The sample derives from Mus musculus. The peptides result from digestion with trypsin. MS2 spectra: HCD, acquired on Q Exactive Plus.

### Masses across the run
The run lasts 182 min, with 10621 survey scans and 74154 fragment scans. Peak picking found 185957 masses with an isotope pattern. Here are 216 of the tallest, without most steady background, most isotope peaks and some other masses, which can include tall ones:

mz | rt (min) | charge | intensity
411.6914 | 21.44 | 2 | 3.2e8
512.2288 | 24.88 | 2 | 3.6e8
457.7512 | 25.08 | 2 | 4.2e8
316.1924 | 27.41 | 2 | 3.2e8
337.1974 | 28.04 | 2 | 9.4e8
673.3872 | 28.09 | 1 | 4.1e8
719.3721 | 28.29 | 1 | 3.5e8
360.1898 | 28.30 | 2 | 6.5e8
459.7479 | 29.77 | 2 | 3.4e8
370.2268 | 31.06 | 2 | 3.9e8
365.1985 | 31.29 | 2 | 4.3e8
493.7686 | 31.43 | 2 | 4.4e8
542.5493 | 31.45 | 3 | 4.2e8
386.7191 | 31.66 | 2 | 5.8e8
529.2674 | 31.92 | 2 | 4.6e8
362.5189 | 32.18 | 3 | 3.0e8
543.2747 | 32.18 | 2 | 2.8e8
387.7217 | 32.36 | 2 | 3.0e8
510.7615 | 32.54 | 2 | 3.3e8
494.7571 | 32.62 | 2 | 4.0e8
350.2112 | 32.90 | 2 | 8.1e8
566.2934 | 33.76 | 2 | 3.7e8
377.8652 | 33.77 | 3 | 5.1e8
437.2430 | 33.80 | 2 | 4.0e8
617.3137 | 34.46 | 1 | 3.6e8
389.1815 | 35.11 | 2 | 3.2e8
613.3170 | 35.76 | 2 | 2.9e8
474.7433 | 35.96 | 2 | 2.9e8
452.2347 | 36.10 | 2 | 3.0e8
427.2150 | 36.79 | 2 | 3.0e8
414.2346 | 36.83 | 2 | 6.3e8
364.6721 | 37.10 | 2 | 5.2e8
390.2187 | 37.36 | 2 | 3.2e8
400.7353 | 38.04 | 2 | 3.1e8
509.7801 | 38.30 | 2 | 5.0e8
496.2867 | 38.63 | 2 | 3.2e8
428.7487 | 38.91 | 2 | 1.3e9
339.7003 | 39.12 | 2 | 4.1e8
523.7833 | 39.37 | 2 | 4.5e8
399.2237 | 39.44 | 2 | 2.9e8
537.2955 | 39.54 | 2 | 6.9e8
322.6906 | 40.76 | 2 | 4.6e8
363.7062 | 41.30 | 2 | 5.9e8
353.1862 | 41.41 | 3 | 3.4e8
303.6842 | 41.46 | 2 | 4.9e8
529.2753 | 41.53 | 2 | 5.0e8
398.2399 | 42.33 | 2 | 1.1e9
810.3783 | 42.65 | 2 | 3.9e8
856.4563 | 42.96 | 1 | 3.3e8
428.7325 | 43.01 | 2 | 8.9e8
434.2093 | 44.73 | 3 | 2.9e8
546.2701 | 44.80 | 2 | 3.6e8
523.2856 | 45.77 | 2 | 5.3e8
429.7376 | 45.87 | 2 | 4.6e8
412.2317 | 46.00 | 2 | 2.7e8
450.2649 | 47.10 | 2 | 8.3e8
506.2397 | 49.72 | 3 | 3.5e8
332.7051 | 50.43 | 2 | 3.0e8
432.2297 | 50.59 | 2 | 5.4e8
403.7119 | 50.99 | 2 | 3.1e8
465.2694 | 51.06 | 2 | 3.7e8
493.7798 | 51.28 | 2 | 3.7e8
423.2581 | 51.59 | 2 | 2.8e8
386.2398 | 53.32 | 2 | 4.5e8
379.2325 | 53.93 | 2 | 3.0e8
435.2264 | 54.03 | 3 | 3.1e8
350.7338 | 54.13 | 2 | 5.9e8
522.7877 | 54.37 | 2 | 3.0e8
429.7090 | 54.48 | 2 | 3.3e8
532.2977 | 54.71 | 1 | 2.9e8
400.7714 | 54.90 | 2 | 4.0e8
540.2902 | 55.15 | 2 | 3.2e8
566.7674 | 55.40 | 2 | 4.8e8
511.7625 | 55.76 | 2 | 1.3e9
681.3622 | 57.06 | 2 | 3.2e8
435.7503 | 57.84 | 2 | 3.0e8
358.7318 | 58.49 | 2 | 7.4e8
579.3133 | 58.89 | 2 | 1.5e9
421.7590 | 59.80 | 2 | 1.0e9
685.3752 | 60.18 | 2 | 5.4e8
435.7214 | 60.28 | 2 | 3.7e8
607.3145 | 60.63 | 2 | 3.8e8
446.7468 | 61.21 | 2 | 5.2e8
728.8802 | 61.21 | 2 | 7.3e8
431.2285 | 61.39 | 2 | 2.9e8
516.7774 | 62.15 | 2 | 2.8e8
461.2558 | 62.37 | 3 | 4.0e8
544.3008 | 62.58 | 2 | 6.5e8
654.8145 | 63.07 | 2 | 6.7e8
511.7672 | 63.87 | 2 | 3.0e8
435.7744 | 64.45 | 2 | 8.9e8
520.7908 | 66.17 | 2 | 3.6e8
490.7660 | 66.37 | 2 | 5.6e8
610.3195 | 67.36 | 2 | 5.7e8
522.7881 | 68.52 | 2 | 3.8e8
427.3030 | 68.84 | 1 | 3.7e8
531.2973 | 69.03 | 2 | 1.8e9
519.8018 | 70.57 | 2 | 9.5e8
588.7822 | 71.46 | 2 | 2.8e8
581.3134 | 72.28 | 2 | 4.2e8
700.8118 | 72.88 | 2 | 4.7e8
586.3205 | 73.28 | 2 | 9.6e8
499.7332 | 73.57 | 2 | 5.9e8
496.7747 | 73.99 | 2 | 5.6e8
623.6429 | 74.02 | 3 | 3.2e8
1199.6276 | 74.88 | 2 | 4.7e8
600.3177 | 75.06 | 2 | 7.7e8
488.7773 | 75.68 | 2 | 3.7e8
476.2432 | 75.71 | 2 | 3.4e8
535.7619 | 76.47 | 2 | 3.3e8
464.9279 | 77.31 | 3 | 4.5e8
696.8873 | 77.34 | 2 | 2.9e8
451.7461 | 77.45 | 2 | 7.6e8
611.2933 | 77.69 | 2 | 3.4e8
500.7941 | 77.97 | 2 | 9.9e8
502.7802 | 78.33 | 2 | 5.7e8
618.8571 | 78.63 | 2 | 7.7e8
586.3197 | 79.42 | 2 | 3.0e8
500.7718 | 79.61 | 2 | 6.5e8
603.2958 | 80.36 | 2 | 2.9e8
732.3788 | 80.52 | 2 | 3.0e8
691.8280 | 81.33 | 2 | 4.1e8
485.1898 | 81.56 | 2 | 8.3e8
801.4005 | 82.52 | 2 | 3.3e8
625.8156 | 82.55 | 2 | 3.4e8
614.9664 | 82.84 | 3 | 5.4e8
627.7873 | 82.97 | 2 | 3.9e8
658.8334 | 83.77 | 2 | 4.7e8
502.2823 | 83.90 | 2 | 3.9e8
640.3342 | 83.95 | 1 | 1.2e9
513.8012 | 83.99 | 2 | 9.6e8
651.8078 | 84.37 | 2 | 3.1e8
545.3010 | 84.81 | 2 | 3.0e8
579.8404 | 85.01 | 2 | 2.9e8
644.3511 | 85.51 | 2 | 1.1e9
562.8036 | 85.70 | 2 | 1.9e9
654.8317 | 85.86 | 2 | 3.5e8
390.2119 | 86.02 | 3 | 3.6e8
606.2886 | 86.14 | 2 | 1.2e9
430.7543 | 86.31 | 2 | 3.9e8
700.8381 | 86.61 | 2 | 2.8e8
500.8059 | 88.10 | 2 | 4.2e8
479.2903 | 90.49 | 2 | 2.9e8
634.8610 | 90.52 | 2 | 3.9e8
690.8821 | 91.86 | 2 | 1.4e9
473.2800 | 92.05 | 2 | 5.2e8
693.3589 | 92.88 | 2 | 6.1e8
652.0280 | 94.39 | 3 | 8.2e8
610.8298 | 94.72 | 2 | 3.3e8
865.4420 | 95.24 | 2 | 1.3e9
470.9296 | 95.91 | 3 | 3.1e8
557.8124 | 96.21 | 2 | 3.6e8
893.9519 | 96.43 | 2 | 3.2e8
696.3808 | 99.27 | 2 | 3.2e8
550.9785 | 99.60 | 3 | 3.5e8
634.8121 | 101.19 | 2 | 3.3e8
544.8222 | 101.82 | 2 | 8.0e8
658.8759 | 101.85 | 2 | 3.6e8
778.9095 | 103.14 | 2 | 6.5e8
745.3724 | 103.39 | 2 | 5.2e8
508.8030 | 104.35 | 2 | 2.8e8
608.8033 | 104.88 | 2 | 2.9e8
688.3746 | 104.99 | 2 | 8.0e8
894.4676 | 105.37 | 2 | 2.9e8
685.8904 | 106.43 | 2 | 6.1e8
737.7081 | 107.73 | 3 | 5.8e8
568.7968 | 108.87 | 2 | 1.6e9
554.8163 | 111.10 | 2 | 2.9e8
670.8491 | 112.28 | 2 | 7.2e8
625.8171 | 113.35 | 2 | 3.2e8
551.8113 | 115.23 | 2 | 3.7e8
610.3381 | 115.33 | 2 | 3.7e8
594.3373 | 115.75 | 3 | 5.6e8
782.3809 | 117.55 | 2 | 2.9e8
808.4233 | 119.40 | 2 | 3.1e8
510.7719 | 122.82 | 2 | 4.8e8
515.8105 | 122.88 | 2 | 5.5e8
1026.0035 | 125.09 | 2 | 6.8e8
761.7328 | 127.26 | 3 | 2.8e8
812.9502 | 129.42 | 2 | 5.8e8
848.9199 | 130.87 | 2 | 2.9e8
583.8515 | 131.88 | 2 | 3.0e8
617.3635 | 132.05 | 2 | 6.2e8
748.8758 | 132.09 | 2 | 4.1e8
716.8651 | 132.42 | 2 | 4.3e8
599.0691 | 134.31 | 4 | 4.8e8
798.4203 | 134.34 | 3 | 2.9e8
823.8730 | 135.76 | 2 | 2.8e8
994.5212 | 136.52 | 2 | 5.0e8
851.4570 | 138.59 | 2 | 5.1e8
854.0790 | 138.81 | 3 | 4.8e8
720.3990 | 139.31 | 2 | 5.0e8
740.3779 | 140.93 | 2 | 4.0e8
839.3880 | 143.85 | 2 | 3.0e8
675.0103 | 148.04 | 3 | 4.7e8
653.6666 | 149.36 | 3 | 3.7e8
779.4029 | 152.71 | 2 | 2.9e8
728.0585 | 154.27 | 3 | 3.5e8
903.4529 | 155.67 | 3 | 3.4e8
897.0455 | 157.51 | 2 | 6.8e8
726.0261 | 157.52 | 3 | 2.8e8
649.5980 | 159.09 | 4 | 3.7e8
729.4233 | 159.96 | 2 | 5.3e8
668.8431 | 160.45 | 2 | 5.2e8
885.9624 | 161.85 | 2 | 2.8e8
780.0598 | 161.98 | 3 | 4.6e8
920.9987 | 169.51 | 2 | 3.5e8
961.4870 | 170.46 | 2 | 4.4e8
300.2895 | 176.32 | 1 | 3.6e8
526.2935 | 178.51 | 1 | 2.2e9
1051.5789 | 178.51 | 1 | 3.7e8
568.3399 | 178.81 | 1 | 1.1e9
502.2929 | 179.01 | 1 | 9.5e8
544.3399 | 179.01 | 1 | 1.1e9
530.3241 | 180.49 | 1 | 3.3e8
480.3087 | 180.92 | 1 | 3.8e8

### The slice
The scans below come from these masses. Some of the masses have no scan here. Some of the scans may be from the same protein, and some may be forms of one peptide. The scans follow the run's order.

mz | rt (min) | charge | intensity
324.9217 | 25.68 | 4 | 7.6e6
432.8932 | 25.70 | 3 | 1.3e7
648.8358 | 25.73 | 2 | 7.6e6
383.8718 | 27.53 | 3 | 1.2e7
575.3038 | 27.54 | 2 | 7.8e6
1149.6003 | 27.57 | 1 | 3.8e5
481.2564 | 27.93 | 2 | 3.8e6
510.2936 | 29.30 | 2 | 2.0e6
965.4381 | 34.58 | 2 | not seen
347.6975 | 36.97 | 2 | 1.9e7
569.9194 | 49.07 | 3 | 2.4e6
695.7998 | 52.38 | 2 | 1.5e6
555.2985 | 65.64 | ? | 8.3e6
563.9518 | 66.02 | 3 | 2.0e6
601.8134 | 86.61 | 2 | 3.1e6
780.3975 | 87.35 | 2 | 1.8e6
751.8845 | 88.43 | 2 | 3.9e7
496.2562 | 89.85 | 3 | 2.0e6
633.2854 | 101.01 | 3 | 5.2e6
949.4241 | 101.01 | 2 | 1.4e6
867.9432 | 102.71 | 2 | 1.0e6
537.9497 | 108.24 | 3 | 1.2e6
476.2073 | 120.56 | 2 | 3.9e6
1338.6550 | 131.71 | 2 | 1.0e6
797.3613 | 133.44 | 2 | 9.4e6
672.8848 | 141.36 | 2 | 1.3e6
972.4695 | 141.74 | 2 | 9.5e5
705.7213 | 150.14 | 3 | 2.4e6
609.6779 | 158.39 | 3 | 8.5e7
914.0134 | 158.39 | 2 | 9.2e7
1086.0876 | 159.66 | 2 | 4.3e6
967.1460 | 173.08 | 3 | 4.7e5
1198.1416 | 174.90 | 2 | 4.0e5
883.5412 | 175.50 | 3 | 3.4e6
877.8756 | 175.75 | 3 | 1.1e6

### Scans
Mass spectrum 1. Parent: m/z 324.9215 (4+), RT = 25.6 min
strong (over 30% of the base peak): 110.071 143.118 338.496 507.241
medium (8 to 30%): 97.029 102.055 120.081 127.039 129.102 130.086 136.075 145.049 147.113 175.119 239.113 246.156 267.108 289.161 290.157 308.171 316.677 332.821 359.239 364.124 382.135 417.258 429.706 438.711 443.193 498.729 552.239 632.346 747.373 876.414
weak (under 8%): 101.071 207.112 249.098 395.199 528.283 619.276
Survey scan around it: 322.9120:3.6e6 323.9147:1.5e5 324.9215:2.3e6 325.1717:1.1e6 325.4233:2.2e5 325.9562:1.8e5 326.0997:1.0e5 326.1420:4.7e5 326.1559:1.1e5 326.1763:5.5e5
Possible sequences: {"LGIHEDSQNRK": 0.99}
Source protein: Heat shock protein HSP 90-alpha (Hsp90aa1, P07901)
Marked peaks:
101.071 imm(Q)
102.055 imm(E)
110.071 imm(H)
129.102 y1-H2O
130.086 y1-NH3
143.118 a2
147.113 y1
239.113 internal-HE-CO
249.098 internal-HE-H2O
267.108 internal-HE
308.171 internal-GIH
316.677 y5++
338.496 y8+++
364.124 internal-HED-H2O
382.135 internal-HED
395.199 y10+++
417.258 y3
429.706 y7-H2O++
438.711 y7++
498.729 y8-NH3++
507.241 y8++
528.283 y4-NH3
632.346 y5
747.373 y6
876.414 y7

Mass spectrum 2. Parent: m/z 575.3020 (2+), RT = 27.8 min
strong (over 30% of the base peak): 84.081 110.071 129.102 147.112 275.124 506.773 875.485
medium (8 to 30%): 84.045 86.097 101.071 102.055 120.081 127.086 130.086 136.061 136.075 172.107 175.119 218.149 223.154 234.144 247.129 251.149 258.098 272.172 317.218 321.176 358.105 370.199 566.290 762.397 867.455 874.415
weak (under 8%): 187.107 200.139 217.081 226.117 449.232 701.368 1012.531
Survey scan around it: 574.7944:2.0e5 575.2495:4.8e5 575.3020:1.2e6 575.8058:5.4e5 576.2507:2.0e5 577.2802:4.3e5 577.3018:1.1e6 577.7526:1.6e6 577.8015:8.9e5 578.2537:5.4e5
Possible sequences: {"HHLEALQSSK": 0.99}
Source protein: Amphiphysin (Amph, Q7TQF7)
Marked peaks:
84.045 imm(E-H2O)
84.081 imm(K-NH3)
86.097 imm(L/I)
101.071 imm(Q)
102.055 imm(E)
110.071 imm(H)
129.102 y1-H2O
130.086 y1-NH3
147.112 y1
223.154 internal-HL-CO
234.144 y2
247.129 a2
251.149 internal-HL
275.124 b2
321.176 y3
370.199 b3-H2O
449.232 y4
506.773 y9++
701.368 b6
762.397 y7
875.485 y8
1012.531 y9

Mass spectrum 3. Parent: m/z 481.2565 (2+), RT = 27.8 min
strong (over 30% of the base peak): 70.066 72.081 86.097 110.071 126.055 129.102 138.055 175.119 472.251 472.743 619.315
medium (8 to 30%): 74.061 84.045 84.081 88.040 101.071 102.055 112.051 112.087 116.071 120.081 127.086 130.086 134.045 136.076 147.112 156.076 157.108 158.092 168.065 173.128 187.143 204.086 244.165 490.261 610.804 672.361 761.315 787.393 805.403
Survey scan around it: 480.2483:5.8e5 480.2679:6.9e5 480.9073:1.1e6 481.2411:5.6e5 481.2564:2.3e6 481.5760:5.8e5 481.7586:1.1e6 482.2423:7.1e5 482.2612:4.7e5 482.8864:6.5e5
Possible sequences: {"RLSDTVDR": 0.98}
Source protein: Liprin-alpha-2 (Ppfia2, Q8BSS9)
Marked peaks:
72.081 imm(V)
74.061 imm(T)
86.097 imm(L/I)
88.040 imm(D)
112.087 imm(R-NH3)
157.108 y1-H2O
158.092 y1-NH3
175.119 y1
472.251 b4
472.743 precursor-NH3++
490.261 y4
672.361 b6
787.393 b7
805.403 y7

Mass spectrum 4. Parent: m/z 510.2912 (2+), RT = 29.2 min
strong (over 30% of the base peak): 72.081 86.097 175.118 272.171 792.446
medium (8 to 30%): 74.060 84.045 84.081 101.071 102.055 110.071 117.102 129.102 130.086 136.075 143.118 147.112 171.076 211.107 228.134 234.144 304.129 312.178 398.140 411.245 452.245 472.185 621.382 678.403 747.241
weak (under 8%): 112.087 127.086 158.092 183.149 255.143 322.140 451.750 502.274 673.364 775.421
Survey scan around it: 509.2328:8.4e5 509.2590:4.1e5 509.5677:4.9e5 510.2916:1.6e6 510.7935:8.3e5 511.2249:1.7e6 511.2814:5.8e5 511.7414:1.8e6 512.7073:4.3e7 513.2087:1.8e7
Possible sequences: {"VQNGPIVHR": 0.99}
Source protein: Synaptojanin-2-binding protein (Synj2bp, Q9D6K5)
Marked peaks:
72.081 imm(V)
84.045 imm(Q-NH3)
86.097 imm(L/I)
101.071 imm(Q)
110.071 imm(H)
112.087 imm(R-NH3)
158.092 y1-NH3
175.118 y1
211.107 b2-NH3
228.134 b2
312.178 y2
411.245 y3
452.245 y8-NH3++
621.382 y5
678.403 y6
775.421 y7-NH3
792.446 y7

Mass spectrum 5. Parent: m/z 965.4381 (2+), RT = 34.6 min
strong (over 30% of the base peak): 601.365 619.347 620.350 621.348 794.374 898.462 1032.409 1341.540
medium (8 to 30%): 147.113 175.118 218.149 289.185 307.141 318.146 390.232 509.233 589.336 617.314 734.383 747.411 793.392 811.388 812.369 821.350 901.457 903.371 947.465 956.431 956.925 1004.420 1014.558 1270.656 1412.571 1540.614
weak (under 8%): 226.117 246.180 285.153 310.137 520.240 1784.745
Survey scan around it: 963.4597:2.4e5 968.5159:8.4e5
Possible sequences: {"RTEEEEEEPPDAQTAAK": 0.99}
Source protein: Regulator of G-protein signaling 10 (Rgs10, Q9CQE5)
Marked peaks:
147.113 y1
218.149 y2
289.185 y3
310.137 internal-PPD
390.232 y4
509.233 internal-PPDAQ
589.336 y6
821.350 b14++
898.462 y9
903.371 b7
956.431 precursor-H2O++
956.925 precursor-NH3++
1004.420 a8
1032.409 b8
1341.540 b11
1412.571 b12
1540.614 b13

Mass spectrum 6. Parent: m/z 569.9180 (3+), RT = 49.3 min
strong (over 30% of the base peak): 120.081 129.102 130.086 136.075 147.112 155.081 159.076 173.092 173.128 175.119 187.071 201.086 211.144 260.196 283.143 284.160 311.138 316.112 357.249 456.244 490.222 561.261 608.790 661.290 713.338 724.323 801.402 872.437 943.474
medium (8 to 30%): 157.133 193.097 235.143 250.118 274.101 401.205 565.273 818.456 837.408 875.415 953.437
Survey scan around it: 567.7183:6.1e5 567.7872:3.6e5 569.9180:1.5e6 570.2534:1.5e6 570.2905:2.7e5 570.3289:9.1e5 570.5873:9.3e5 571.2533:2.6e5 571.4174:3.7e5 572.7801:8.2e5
Possible sequences: unassigned

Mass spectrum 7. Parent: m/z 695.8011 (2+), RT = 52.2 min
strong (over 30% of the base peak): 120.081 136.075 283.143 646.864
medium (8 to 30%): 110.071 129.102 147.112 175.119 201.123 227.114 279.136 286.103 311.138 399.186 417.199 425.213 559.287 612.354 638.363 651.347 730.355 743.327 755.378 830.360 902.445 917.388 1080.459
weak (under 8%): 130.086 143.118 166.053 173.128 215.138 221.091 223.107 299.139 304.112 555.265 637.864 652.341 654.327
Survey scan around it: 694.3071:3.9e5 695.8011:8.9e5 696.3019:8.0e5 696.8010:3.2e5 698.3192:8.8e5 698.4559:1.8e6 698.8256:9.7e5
Possible sequences: {"FYYSSGSSSPTHA": 0.99}
Source protein: Claudin-11 (Cldn11, Q60771)
Marked peaks:
110.071 imm(H)
120.081 imm(F)
136.075 imm(Y)
227.114 y2
283.143 a2
311.138 b2
425.213 y4
743.327 y8
830.360 y9
917.388 y10
1080.459 y11

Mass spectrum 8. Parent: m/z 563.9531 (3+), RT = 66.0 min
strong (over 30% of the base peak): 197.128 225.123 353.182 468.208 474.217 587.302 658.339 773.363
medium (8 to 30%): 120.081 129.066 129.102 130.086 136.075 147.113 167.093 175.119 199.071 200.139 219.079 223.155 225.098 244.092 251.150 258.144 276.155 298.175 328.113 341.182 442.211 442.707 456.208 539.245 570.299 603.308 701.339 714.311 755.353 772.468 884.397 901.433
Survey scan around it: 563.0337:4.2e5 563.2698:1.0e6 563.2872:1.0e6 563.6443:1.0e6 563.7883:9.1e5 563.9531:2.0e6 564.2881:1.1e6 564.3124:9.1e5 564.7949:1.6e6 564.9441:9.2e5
Possible sequences: {"RDVQATDTSIEELGR": 0.60}
Source protein: Stomatin-like protein 2, mitochondrial (Stoml2, Q99JB2), if the peptide is right
Marked peaks:
175.119 y1
570.299 b5
587.302 y11-H2O++
603.308 y5
701.339 y13-NH3++

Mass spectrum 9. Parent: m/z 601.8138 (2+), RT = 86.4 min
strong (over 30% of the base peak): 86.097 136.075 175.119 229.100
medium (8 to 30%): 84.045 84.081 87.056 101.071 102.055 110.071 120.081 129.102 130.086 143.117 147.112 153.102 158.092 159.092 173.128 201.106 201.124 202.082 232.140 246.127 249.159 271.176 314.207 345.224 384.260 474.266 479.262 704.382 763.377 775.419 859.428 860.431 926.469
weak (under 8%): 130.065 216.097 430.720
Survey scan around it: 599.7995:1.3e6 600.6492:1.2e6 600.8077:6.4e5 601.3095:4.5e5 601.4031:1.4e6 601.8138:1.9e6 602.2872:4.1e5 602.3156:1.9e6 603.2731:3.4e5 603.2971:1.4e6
Possible sequences: {"LYGYQVGQFK": 0.70}
Source protein: Serine beta-lactamase-like protein LACTB, mitochondrial (Lactb, Q9EP89), if the peptide is right
Marked peaks:
84.045 imm(Q-NH3)
84.081 imm(K-NH3)
86.097 imm(L/I)
101.071 imm(Q)
120.081 imm(F)
129.102 y1-H2O
130.086 y1-NH3
136.075 imm(Y)
147.112 y1
249.159 a2
479.262 y4
763.377 b7-H2O
926.469 y8

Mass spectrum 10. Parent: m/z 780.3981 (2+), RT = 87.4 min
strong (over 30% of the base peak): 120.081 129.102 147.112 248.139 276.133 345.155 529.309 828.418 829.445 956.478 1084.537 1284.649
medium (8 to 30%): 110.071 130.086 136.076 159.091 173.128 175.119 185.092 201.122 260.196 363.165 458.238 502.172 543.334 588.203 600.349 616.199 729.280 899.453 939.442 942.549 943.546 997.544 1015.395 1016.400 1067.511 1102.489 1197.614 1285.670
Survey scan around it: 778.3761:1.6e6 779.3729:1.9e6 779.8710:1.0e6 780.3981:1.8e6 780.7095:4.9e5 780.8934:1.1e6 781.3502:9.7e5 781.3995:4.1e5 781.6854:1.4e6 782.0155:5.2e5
Possible sequences: {"[Carbamidomethyl]-AFSIQGAPSDSGPLR": 0.65}
Source protein: Amphiphysin (Amph, Q7TQF7), if the peptide is right
Marked peaks:
120.081 imm(F)
173.128 internal-SI-CO
175.119 y1
185.092 internal-PS
201.122 internal-SI
248.139 a2
276.133 b2
345.155 b3-H2O
363.165 b3
458.238 b4-H2O
529.309 y5
828.418 y8
899.453 y9
939.442 y10-NH3
956.478 y10
1067.511 y11-NH3
1084.537 y11
1197.614 y12
1284.649 y13

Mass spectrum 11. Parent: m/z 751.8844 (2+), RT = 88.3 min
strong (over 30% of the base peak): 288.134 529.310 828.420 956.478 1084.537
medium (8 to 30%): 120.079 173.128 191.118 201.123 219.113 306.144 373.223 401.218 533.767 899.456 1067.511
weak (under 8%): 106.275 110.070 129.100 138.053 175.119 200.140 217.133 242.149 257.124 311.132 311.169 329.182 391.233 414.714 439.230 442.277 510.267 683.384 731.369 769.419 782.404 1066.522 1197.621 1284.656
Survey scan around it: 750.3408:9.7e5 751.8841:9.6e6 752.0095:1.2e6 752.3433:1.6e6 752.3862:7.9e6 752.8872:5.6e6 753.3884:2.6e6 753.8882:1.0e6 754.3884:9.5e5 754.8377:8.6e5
Possible sequences: {"AFSIQGAPSDSGPLR": 0.99}
Source protein: Amphiphysin (Amph, Q7TQF7)
Marked peaks:
120.079 imm(F)
173.128 internal-SI-CO
175.119 y1
191.118 a2
201.123 internal-SI
219.113 b2
242.149 internal-IQ
257.124 internal-QGA
288.134 b3-H2O
306.144 b3
311.169 internal-SIQ-H2O
329.182 internal-SIQ
401.218 b4-H2O
414.714 y8++
442.277 y4
529.310 y5
533.767 y11-H2O++
731.369 y7
828.420 y8
899.456 y9
956.478 y10
1066.522 y11-H2O
1067.511 y11-NH3
1084.537 y11
1197.621 y12
1284.656 y13

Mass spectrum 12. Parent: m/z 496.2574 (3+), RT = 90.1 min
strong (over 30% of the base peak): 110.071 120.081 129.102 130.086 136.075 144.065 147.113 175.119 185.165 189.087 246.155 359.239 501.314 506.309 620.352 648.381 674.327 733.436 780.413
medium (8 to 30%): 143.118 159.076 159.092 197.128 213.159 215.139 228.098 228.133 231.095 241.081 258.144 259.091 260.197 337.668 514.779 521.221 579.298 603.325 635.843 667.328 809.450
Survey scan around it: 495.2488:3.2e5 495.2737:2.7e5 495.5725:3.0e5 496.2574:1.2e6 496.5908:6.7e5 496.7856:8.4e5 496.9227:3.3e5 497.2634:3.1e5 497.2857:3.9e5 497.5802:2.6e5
Possible sequences: {"DTLELRPAEWEK": 0.90}
Source protein: Adhesion G protein-coupled receptor B3 (Adgrb3, Q80ZF8)
Marked peaks:
129.102 y1-H2O
130.086 y1-NH3
147.113 y1
159.092 imm(W)
189.087 a2
258.144 y2-H2O
514.779 y8++
579.298 y9++
635.843 y10++

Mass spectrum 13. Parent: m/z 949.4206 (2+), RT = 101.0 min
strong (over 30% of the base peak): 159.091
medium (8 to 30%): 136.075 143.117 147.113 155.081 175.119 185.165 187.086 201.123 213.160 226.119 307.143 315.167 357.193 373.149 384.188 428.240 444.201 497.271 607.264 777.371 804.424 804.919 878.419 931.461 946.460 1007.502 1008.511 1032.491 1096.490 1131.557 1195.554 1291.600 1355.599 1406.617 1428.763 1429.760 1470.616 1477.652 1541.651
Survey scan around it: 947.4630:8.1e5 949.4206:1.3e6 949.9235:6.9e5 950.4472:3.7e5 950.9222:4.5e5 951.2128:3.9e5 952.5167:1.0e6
Possible sequences: {"GLWADC[Carbamidomethyl]VM[Oxidation]ATGLYHC[Carbamidomethyl]K": 0.99}
Source protein: Claudin-11 (Cldn11, Q60771)
Marked peaks:
136.075 imm(Y)
143.117 a2
147.113 y1
159.091 imm(W)
307.143 y2
357.193 b3
373.149 internal-WAD
444.201 y3
607.264 y4
777.371 y6
878.419 y7
1032.491 y9-CH4SO
1096.490 y9
1131.557 y10-CH4SO
1195.554 y10
1355.599 y11
1406.617 y12-CH4SO
1470.616 y12
1477.652 y13-CH4SO
1541.651 y13

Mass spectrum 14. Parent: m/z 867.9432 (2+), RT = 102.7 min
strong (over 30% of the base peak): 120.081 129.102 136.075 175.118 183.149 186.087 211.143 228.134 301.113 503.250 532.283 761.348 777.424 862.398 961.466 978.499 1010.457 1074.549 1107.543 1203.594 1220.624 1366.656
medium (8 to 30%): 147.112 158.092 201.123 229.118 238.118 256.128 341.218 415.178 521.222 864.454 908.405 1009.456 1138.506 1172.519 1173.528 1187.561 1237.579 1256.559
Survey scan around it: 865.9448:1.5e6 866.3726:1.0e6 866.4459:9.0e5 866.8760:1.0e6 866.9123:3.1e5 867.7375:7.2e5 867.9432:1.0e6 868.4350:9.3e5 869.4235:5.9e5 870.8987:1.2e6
Possible sequences: {"ASPIYELVTNN[Deamidated]QTQR": 0.80}
Source protein: Astrotactin-1 (Astn1, Q61137), if the peptide is right
Marked peaks:
136.075 imm(Y)
158.092 y1-NH3
175.118 y1
183.149 internal-PI-CO
201.123 internal-VT
211.143 internal-PI
228.134 a3
238.118 b3-H2O
256.128 b3
503.250 internal-PIYE
761.348 y6
862.398 y7
961.466 y8
1074.549 y9
1203.594 b11
1366.656 y11

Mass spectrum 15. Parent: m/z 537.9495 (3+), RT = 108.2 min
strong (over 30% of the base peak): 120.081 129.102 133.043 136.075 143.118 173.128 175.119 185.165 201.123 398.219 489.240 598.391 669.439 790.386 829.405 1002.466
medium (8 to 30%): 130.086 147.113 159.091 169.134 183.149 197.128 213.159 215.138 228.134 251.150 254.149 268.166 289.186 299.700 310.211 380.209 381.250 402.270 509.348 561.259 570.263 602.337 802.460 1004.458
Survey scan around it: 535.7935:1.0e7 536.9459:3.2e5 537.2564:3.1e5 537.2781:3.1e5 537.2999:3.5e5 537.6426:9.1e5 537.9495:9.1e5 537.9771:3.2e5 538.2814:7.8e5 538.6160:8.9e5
Possible sequences: {"VLFLHPDMGIGGAER": 0.99}
Source protein: Alpha-1,3/1,6-mannosyltransferase ALG2 (Alg2, Q9DBE8)
Marked peaks:
120.081 imm(F)
175.119 y1
185.165 a2
213.159 b2
228.134 internal-GIG
398.219 internal-FLH
489.240 y5
561.259 y11-H2O++
570.263 y11++
790.386 y8
1002.466 y10

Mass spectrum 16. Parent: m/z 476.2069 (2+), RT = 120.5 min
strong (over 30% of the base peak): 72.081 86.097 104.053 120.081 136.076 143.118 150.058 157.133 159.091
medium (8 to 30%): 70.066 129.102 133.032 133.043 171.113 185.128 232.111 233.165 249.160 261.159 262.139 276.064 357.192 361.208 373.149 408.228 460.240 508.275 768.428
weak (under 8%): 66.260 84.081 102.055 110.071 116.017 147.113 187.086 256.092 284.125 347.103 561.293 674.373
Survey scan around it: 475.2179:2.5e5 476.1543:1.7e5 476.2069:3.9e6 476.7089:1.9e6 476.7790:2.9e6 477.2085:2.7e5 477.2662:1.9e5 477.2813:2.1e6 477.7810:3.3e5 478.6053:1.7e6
Possible sequences: no reliable match

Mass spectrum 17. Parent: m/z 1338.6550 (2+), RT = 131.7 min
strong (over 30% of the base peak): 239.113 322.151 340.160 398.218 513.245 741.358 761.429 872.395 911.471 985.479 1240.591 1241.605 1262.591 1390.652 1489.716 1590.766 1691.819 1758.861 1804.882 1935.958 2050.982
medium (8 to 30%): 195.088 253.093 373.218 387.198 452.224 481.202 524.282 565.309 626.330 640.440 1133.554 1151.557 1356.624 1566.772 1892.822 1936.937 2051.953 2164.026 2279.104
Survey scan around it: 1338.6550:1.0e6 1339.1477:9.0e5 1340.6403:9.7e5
Possible sequences: {"IFHDLDMLTTVQEENEPVIYNR": 0.99}
Source protein: Serine beta-lactamase-like protein LACTB, mitochondrial (Lactb, Q9EP89)
Marked peaks:
253.093 internal-HD
398.218 b3
452.224 y3
481.202 internal-HDLD
513.245 b4
565.309 y4
626.330 b5
741.358 b6
761.429 y6
872.395 b7
985.479 b8
1133.554 y9
1262.591 y10
1390.652 y11
1489.716 y12
1590.766 y13
1691.819 y14
1804.882 y15
1935.958 y16
2050.982 y17
2164.026 y18
2279.104 y19

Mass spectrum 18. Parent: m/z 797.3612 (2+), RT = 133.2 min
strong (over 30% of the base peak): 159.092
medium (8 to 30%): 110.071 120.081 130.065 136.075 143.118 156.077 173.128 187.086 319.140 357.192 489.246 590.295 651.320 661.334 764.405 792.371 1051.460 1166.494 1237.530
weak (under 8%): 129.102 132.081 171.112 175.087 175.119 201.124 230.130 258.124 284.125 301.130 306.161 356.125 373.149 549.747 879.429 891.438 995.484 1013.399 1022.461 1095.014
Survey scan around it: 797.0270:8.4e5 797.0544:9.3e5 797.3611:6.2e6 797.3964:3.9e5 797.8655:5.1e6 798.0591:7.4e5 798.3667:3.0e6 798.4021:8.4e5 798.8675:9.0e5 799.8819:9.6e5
Compared with scan 13, this peptide measures about 304.12 Da lighter. The peaks in common include scan 13's b3. Moved by the same mass: that scan's y9 to 792.371 (y7 here), y10 to 891.438 (y8 here), y11 to 1051.460 (y9 here), y12 to 1166.494 (y10 here), y13 to 1237.530 (y11 here).
Possible sequences: {"GLWADC[Carbamidomethyl]VMATGLYH": 0.99}
Source protein: Claudin-11 (Cldn11, Q60771)
Marked peaks:
110.071 imm(H)
136.075 imm(Y)
143.118 a2
156.077 y1
159.092 imm(W)
171.112 b2
230.130 internal-WA-CO
258.124 internal-WA
301.130 y2-H2O
319.140 y2
357.192 b3
373.149 internal-WAD
489.246 y4
590.295 y5
661.334 y6
792.371 y7
891.438 y8
1051.460 y9
1166.494 y10
1237.530 y11

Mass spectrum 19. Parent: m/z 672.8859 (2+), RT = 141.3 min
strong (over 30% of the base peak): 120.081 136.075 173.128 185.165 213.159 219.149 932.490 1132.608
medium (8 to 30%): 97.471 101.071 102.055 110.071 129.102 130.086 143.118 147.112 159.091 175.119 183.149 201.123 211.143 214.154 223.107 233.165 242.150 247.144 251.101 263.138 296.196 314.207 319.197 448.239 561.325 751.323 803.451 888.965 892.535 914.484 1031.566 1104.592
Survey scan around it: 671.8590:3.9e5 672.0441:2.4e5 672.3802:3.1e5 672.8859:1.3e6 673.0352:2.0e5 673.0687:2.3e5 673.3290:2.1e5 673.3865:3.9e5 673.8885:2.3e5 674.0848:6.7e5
Possible sequences: {"LVTVEELLETAK": 0.99}
Source protein: T-complex protein 11-like protein 1 (Tcp11l1, Q8BTG3)
Marked peaks:
102.055 imm(E)
129.102 y1-H2O
130.086 y1-NH3
147.112 y1
185.165 a2
201.123 y2-NH3
213.159 b2
296.196 b3-H2O
314.207 b3
319.197 y3
448.239 y4
561.325 y5
803.451 y7
914.484 y8-H2O
932.490 y8
1031.566 y9
1132.608 y10

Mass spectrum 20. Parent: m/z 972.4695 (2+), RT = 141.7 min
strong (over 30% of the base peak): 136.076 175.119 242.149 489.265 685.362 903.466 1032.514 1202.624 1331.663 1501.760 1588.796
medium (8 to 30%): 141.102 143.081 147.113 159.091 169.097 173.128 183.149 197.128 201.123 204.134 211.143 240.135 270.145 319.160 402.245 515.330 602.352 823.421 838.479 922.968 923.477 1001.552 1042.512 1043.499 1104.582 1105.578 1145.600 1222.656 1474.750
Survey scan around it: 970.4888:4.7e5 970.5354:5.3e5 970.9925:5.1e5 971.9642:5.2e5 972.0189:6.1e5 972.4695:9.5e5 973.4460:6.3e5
Possible sequences: {"WASSLEN[Deamidated]LLEDPEGVQR": 0.25, "AAPSAGSAAAAAEEEESRLR": 0.15}
Source protein: Regulator of G-protein signaling 10 (Rgs10, Q9CQE5), if the peptide is right
Marked peaks, taking the likeliest candidate:
159.091 imm(W)
175.119 y1
402.245 y3
685.362 y6
1042.512 y9

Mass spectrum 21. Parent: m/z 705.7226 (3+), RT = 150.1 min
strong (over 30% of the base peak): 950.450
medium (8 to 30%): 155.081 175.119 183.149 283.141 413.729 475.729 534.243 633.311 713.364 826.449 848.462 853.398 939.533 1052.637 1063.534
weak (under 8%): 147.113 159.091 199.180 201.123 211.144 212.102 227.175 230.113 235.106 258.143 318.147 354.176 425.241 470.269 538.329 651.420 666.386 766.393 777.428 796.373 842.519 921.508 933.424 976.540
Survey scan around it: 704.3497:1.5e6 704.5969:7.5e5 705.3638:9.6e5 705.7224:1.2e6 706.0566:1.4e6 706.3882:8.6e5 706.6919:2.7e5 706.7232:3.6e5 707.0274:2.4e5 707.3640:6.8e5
Possible sequences: {"C[Carbamidomethyl]KPLVDILILPGYVQAC[Carbamidomethyl]R": 0.99}
Source protein: Claudin-11 (Cldn11, Q60771)
Marked peaks:
155.081 internal-PG
175.119 y1
183.149 internal-PL-CO
199.180 internal-IL-CO
211.144 internal-PL
227.175 internal-IL
318.147 internal-PGY
413.729 b7++
425.241 internal-PLVD
470.269 b8++
475.729 y8++
534.243 y4
633.311 y5
713.364 b6
796.373 y6
826.449 b7
853.398 y7
933.424 y8-NH3
939.533 b8
950.450 y8
1063.534 y9

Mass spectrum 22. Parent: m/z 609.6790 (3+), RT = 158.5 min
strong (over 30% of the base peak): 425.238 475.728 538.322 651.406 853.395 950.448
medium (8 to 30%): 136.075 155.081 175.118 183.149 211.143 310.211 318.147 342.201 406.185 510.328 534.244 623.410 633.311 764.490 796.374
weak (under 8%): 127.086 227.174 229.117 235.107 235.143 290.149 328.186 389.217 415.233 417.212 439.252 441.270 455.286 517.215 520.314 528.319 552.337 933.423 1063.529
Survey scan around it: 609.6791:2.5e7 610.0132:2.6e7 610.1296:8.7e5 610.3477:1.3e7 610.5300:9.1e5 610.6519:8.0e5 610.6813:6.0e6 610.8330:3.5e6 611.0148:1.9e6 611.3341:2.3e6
Against scan 21, the neutral mass is about 288.13 Da lighter. Shared peaks include scan 21's y1, y4, y5, y6, y7, y8, y8++ and y9. Shifted by that mass: that scan's b6 to 425.238 (b4 here), b7 to 538.322 (b5 here), b8 to 651.406 (b6 here).
Possible sequences: {"PLVDILILPGYVQAC[Carbamidomethyl]R": 0.99}
Source protein: Claudin-11 (Cldn11, Q60771)
Marked peaks:
127.086 internal-PG-CO
136.075 imm(Y)
155.081 internal-PG
175.118 y1
183.149 a2
211.143 b2
227.174 internal-IL
229.117 internal-DI
310.211 b3
328.186 internal-LVD
342.201 internal-DIL
406.185 y3
417.212 internal-PGYV
425.238 b4
441.270 internal-LVDI
455.286 internal-DILI
475.728 y8++
510.328 a5
517.215 y4-NH3
520.314 b5-H2O
534.244 y4
538.322 b5
623.410 a6
633.311 y5
651.406 b6
764.490 b7
796.374 y6
853.395 y7
933.423 y8-NH3
950.448 y8
1063.529 y9

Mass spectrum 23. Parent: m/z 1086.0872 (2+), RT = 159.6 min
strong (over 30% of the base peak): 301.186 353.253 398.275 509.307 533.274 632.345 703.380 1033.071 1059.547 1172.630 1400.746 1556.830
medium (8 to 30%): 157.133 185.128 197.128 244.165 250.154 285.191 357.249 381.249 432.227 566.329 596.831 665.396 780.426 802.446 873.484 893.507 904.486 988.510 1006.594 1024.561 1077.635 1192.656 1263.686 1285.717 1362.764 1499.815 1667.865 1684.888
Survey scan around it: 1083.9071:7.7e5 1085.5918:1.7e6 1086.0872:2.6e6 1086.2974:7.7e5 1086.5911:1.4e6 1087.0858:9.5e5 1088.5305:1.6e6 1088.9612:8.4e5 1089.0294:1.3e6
Possible sequences: no reliable match

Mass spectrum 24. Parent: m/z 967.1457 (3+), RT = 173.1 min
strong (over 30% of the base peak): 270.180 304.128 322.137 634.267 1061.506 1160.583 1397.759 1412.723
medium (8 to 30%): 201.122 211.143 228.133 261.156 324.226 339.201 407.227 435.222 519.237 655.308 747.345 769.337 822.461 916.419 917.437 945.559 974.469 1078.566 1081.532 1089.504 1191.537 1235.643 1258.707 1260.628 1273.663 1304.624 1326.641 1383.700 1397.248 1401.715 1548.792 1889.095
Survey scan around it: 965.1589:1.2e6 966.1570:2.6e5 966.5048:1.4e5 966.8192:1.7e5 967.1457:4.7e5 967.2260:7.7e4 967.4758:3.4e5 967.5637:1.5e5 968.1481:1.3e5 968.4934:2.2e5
Possible sequences: {"ASYIPASDGVQNFFQIVSNLLDEENK as its M+1 isotope": 0.98}
Source protein: Adhesion G protein-coupled receptor B3 (Adgrb3, Q80ZF8)
Marked peaks:
211.143 internal-IP
228.133 internal-VQ
261.156 y2
304.128 b3-H2O
322.137 b3
407.227 a4
435.222 b4
519.237 y4
634.267 y5
747.345 y6
974.469 y8
1061.506 y9
1089.504 b11
1160.583 y10
1273.663 y11
1383.700 y12-H2O
1401.715 y12
1548.792 y13

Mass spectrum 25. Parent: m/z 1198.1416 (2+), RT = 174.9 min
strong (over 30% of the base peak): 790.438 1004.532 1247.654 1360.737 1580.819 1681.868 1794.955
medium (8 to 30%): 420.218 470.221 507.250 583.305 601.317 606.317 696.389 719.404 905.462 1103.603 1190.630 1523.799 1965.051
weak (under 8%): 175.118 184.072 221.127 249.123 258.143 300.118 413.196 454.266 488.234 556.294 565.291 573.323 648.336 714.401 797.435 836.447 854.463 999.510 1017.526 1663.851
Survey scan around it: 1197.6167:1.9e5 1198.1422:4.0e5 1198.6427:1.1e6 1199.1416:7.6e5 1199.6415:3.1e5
Possible sequences: {"ETSLGLLTGYLGSVVDAIVSSTGR": 0.99}
Source protein: RasGAP-activating-like protein 1 (Rasal1, Q9Z268)
Marked peaks:
175.118 y1
258.143 internal-SLG
300.118 b3-H2O
420.218 y4
470.221 b5-H2O
488.234 b5
507.250 y5
573.323 a6
583.305 b6-H2O
601.317 b6
606.317 y6
696.389 b7-H2O
714.401 b7
719.404 y7
790.438 y8
797.435 b8-H2O
854.463 b9-H2O
905.462 y9
1004.532 y10
1017.526 b10-H2O
1103.603 y11
1190.630 y12
1247.654 y13
1360.737 y14
1523.799 y15
1580.819 y16
1663.851 y17-H2O
1681.868 y17
1794.955 y18
1965.051 y20

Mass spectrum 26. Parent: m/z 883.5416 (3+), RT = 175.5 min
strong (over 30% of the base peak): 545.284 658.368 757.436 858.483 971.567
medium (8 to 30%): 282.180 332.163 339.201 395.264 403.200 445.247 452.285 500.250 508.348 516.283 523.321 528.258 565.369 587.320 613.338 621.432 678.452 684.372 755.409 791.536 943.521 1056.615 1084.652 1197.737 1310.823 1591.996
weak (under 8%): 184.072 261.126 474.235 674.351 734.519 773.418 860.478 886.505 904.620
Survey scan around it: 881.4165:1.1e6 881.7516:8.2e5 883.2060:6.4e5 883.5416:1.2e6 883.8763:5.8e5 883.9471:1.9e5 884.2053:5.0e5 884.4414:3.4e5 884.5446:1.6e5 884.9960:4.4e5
Possible sequences: {"ALM[Oxidation]IAASVLGLPAILLLLTVLPC[Carbamidomethyl]IR as its M+1 isotope": 0.99}
Source protein: Claudin-11 (Cldn11, Q60771)
Marked peaks:
261.126 internal-LM[Oxidation]
282.180 internal-LPA
332.163 b3
339.201 internal-GLPA
395.264 internal-LPAI
403.200 internal-M[Oxidation]IAA
445.247 b4
452.285 b5-CH4SO
508.348 internal-PAILL
516.283 b5
523.321 b6-CH4SO
528.258 y4-NH3
545.284 y4
587.320 b6
621.432 internal-PAILLL
658.368 y5
674.351 b7
755.409 b8-H2O
757.436 y6
773.418 b8
858.483 y7
886.505 b9
943.521 b10
971.567 y8
1056.615 b11
1084.652 y9
1197.737 y10
1310.823 y11
1591.996 y14

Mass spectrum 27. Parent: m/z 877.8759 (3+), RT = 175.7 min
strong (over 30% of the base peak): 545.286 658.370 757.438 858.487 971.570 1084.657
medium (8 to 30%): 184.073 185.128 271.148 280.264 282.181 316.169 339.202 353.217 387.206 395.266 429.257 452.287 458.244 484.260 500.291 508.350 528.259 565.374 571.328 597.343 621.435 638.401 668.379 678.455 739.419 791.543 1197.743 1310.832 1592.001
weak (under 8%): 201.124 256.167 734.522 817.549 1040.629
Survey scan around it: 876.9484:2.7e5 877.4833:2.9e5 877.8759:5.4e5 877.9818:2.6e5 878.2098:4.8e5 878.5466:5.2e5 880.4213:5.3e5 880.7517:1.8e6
Possible sequences: {"ALMIAASVLGLPAILLLLTVLPC[Carbamidomethyl]IR": 0.99}
Source protein: Claudin-11 (Cldn11, Q60771)
Marked peaks:
185.128 b2
201.124 internal-TV
256.167 internal-IAA
282.181 internal-LPA
316.169 b3
339.202 internal-GLPA
387.206 internal-MIAA
395.266 internal-LPAI
429.257 b4
484.260 internal-LPC[Carbamidomethyl]I
500.291 b5
508.350 internal-PAILL
528.259 y4-NH3
545.286 y4
571.328 b6
621.435 internal-PAILLL
658.370 b7
739.419 b8-H2O
757.438 b8
858.487 y7
971.570 y8
1040.629 b11
1084.657 y9
1197.743 y10
1310.832 y11
1592.001 y14

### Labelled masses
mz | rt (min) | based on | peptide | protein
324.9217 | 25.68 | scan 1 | LGIHEDSQNRK | Hsp90aa1
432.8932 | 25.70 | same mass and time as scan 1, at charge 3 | LGIHEDSQNRK | Hsp90aa1
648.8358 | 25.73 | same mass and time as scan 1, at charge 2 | LGIHEDSQNRK | Hsp90aa1
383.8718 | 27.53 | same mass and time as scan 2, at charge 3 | HHLEALQSSK | Amph
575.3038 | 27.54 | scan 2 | HHLEALQSSK | Amph
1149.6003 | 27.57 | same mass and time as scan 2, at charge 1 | HHLEALQSSK | Amph
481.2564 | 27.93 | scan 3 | RLSDTVDR | Ppfia2
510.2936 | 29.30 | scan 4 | VQNGPIVHR | Synj2bp
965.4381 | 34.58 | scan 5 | RTEEEEEEPPDAQTAAK | Rgs10
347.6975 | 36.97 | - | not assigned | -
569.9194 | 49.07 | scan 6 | not assigned | -
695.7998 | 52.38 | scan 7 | FYYSSGSSSPTHA | Cldn11
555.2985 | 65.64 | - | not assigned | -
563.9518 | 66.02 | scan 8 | RDVQATDTSIEELGR (uncertain) | Stoml2, if the peptide is right
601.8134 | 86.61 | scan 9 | LYGYQVGQFK (uncertain) | Lactb, if the peptide is right
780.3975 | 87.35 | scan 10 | [Carbamidomethyl]-AFSIQGAPSDSGPLR (uncertain) | Amph, if the peptide is right
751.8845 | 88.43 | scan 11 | AFSIQGAPSDSGPLR | Amph
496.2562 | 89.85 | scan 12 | DTLELRPAEWEK | Adgrb3
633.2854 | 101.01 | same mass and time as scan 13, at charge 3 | GLWADC[Carbamidomethyl]VM[Oxidation]ATGLYHC[Carbamidomethyl]K | Cldn11
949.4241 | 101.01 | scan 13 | GLWADC[Carbamidomethyl]VM[Oxidation]ATGLYHC[Carbamidomethyl]K | Cldn11
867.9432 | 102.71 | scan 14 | ASPIYELVTNN[Deamidated]QTQR (uncertain) | Astn1, if the peptide is right
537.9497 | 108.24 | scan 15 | VLFLHPDMGIGGAER | Alg2
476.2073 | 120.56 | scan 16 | not assigned | -
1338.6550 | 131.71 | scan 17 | IFHDLDMLTTVQEENEPVIYNR | Lactb
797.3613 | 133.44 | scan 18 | GLWADC[Carbamidomethyl]VMATGLYH | Cldn11
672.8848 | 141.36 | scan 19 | LVTVEELLETAK | Tcp11l1
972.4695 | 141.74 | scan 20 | WASSLEN[Deamidated]LLEDPEGVQR (only a guess) | Rgs10, if the peptide is right
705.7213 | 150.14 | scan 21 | C[Carbamidomethyl]KPLVDILILPGYVQAC[Carbamidomethyl]R | Cldn11
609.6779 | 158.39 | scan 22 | PLVDILILPGYVQAC[Carbamidomethyl]R | Cldn11
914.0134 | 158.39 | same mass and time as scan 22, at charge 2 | PLVDILILPGYVQAC[Carbamidomethyl]R | Cldn11
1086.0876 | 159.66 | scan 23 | not assigned | -
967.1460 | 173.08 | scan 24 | ASYIPASDGVQNFFQIVSNLLDEENK as its M+1 isotope | Adgrb3
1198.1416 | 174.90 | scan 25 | ETSLGLLTGYLGSVVDAIVSSTGR | Rasal1
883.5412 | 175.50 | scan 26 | ALM[Oxidation]IAASVLGLPAILLLLTVLPC[Carbamidomethyl]IR as its M+1 isotope | Cldn11
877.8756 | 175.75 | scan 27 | ALMIAASVLGLPAILLLLTVLPC[Carbamidomethyl]IR | Cldn11

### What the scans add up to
- Scans 2 and 11: 2 peptides of Amphiphysin (Amph, Q7TQF7). These scans cover residues 150-159 and 242-256 of its 686 residues. Scan 10 may belong here too.
- Scans 7, 13, 18, 21, 22, 26 and 27: 6 peptides of Claudin-11 (Cldn11, Q60771). These scans cover residues 51-107 and 190-202 of its 207 residues.
- Scans 12 and 24: 2 peptides of Adhesion G protein-coupled receptor B3 (Adgrb3, Q80ZF8). These scans cover residues 633-658 and 1494-1505 of its 1522 residues.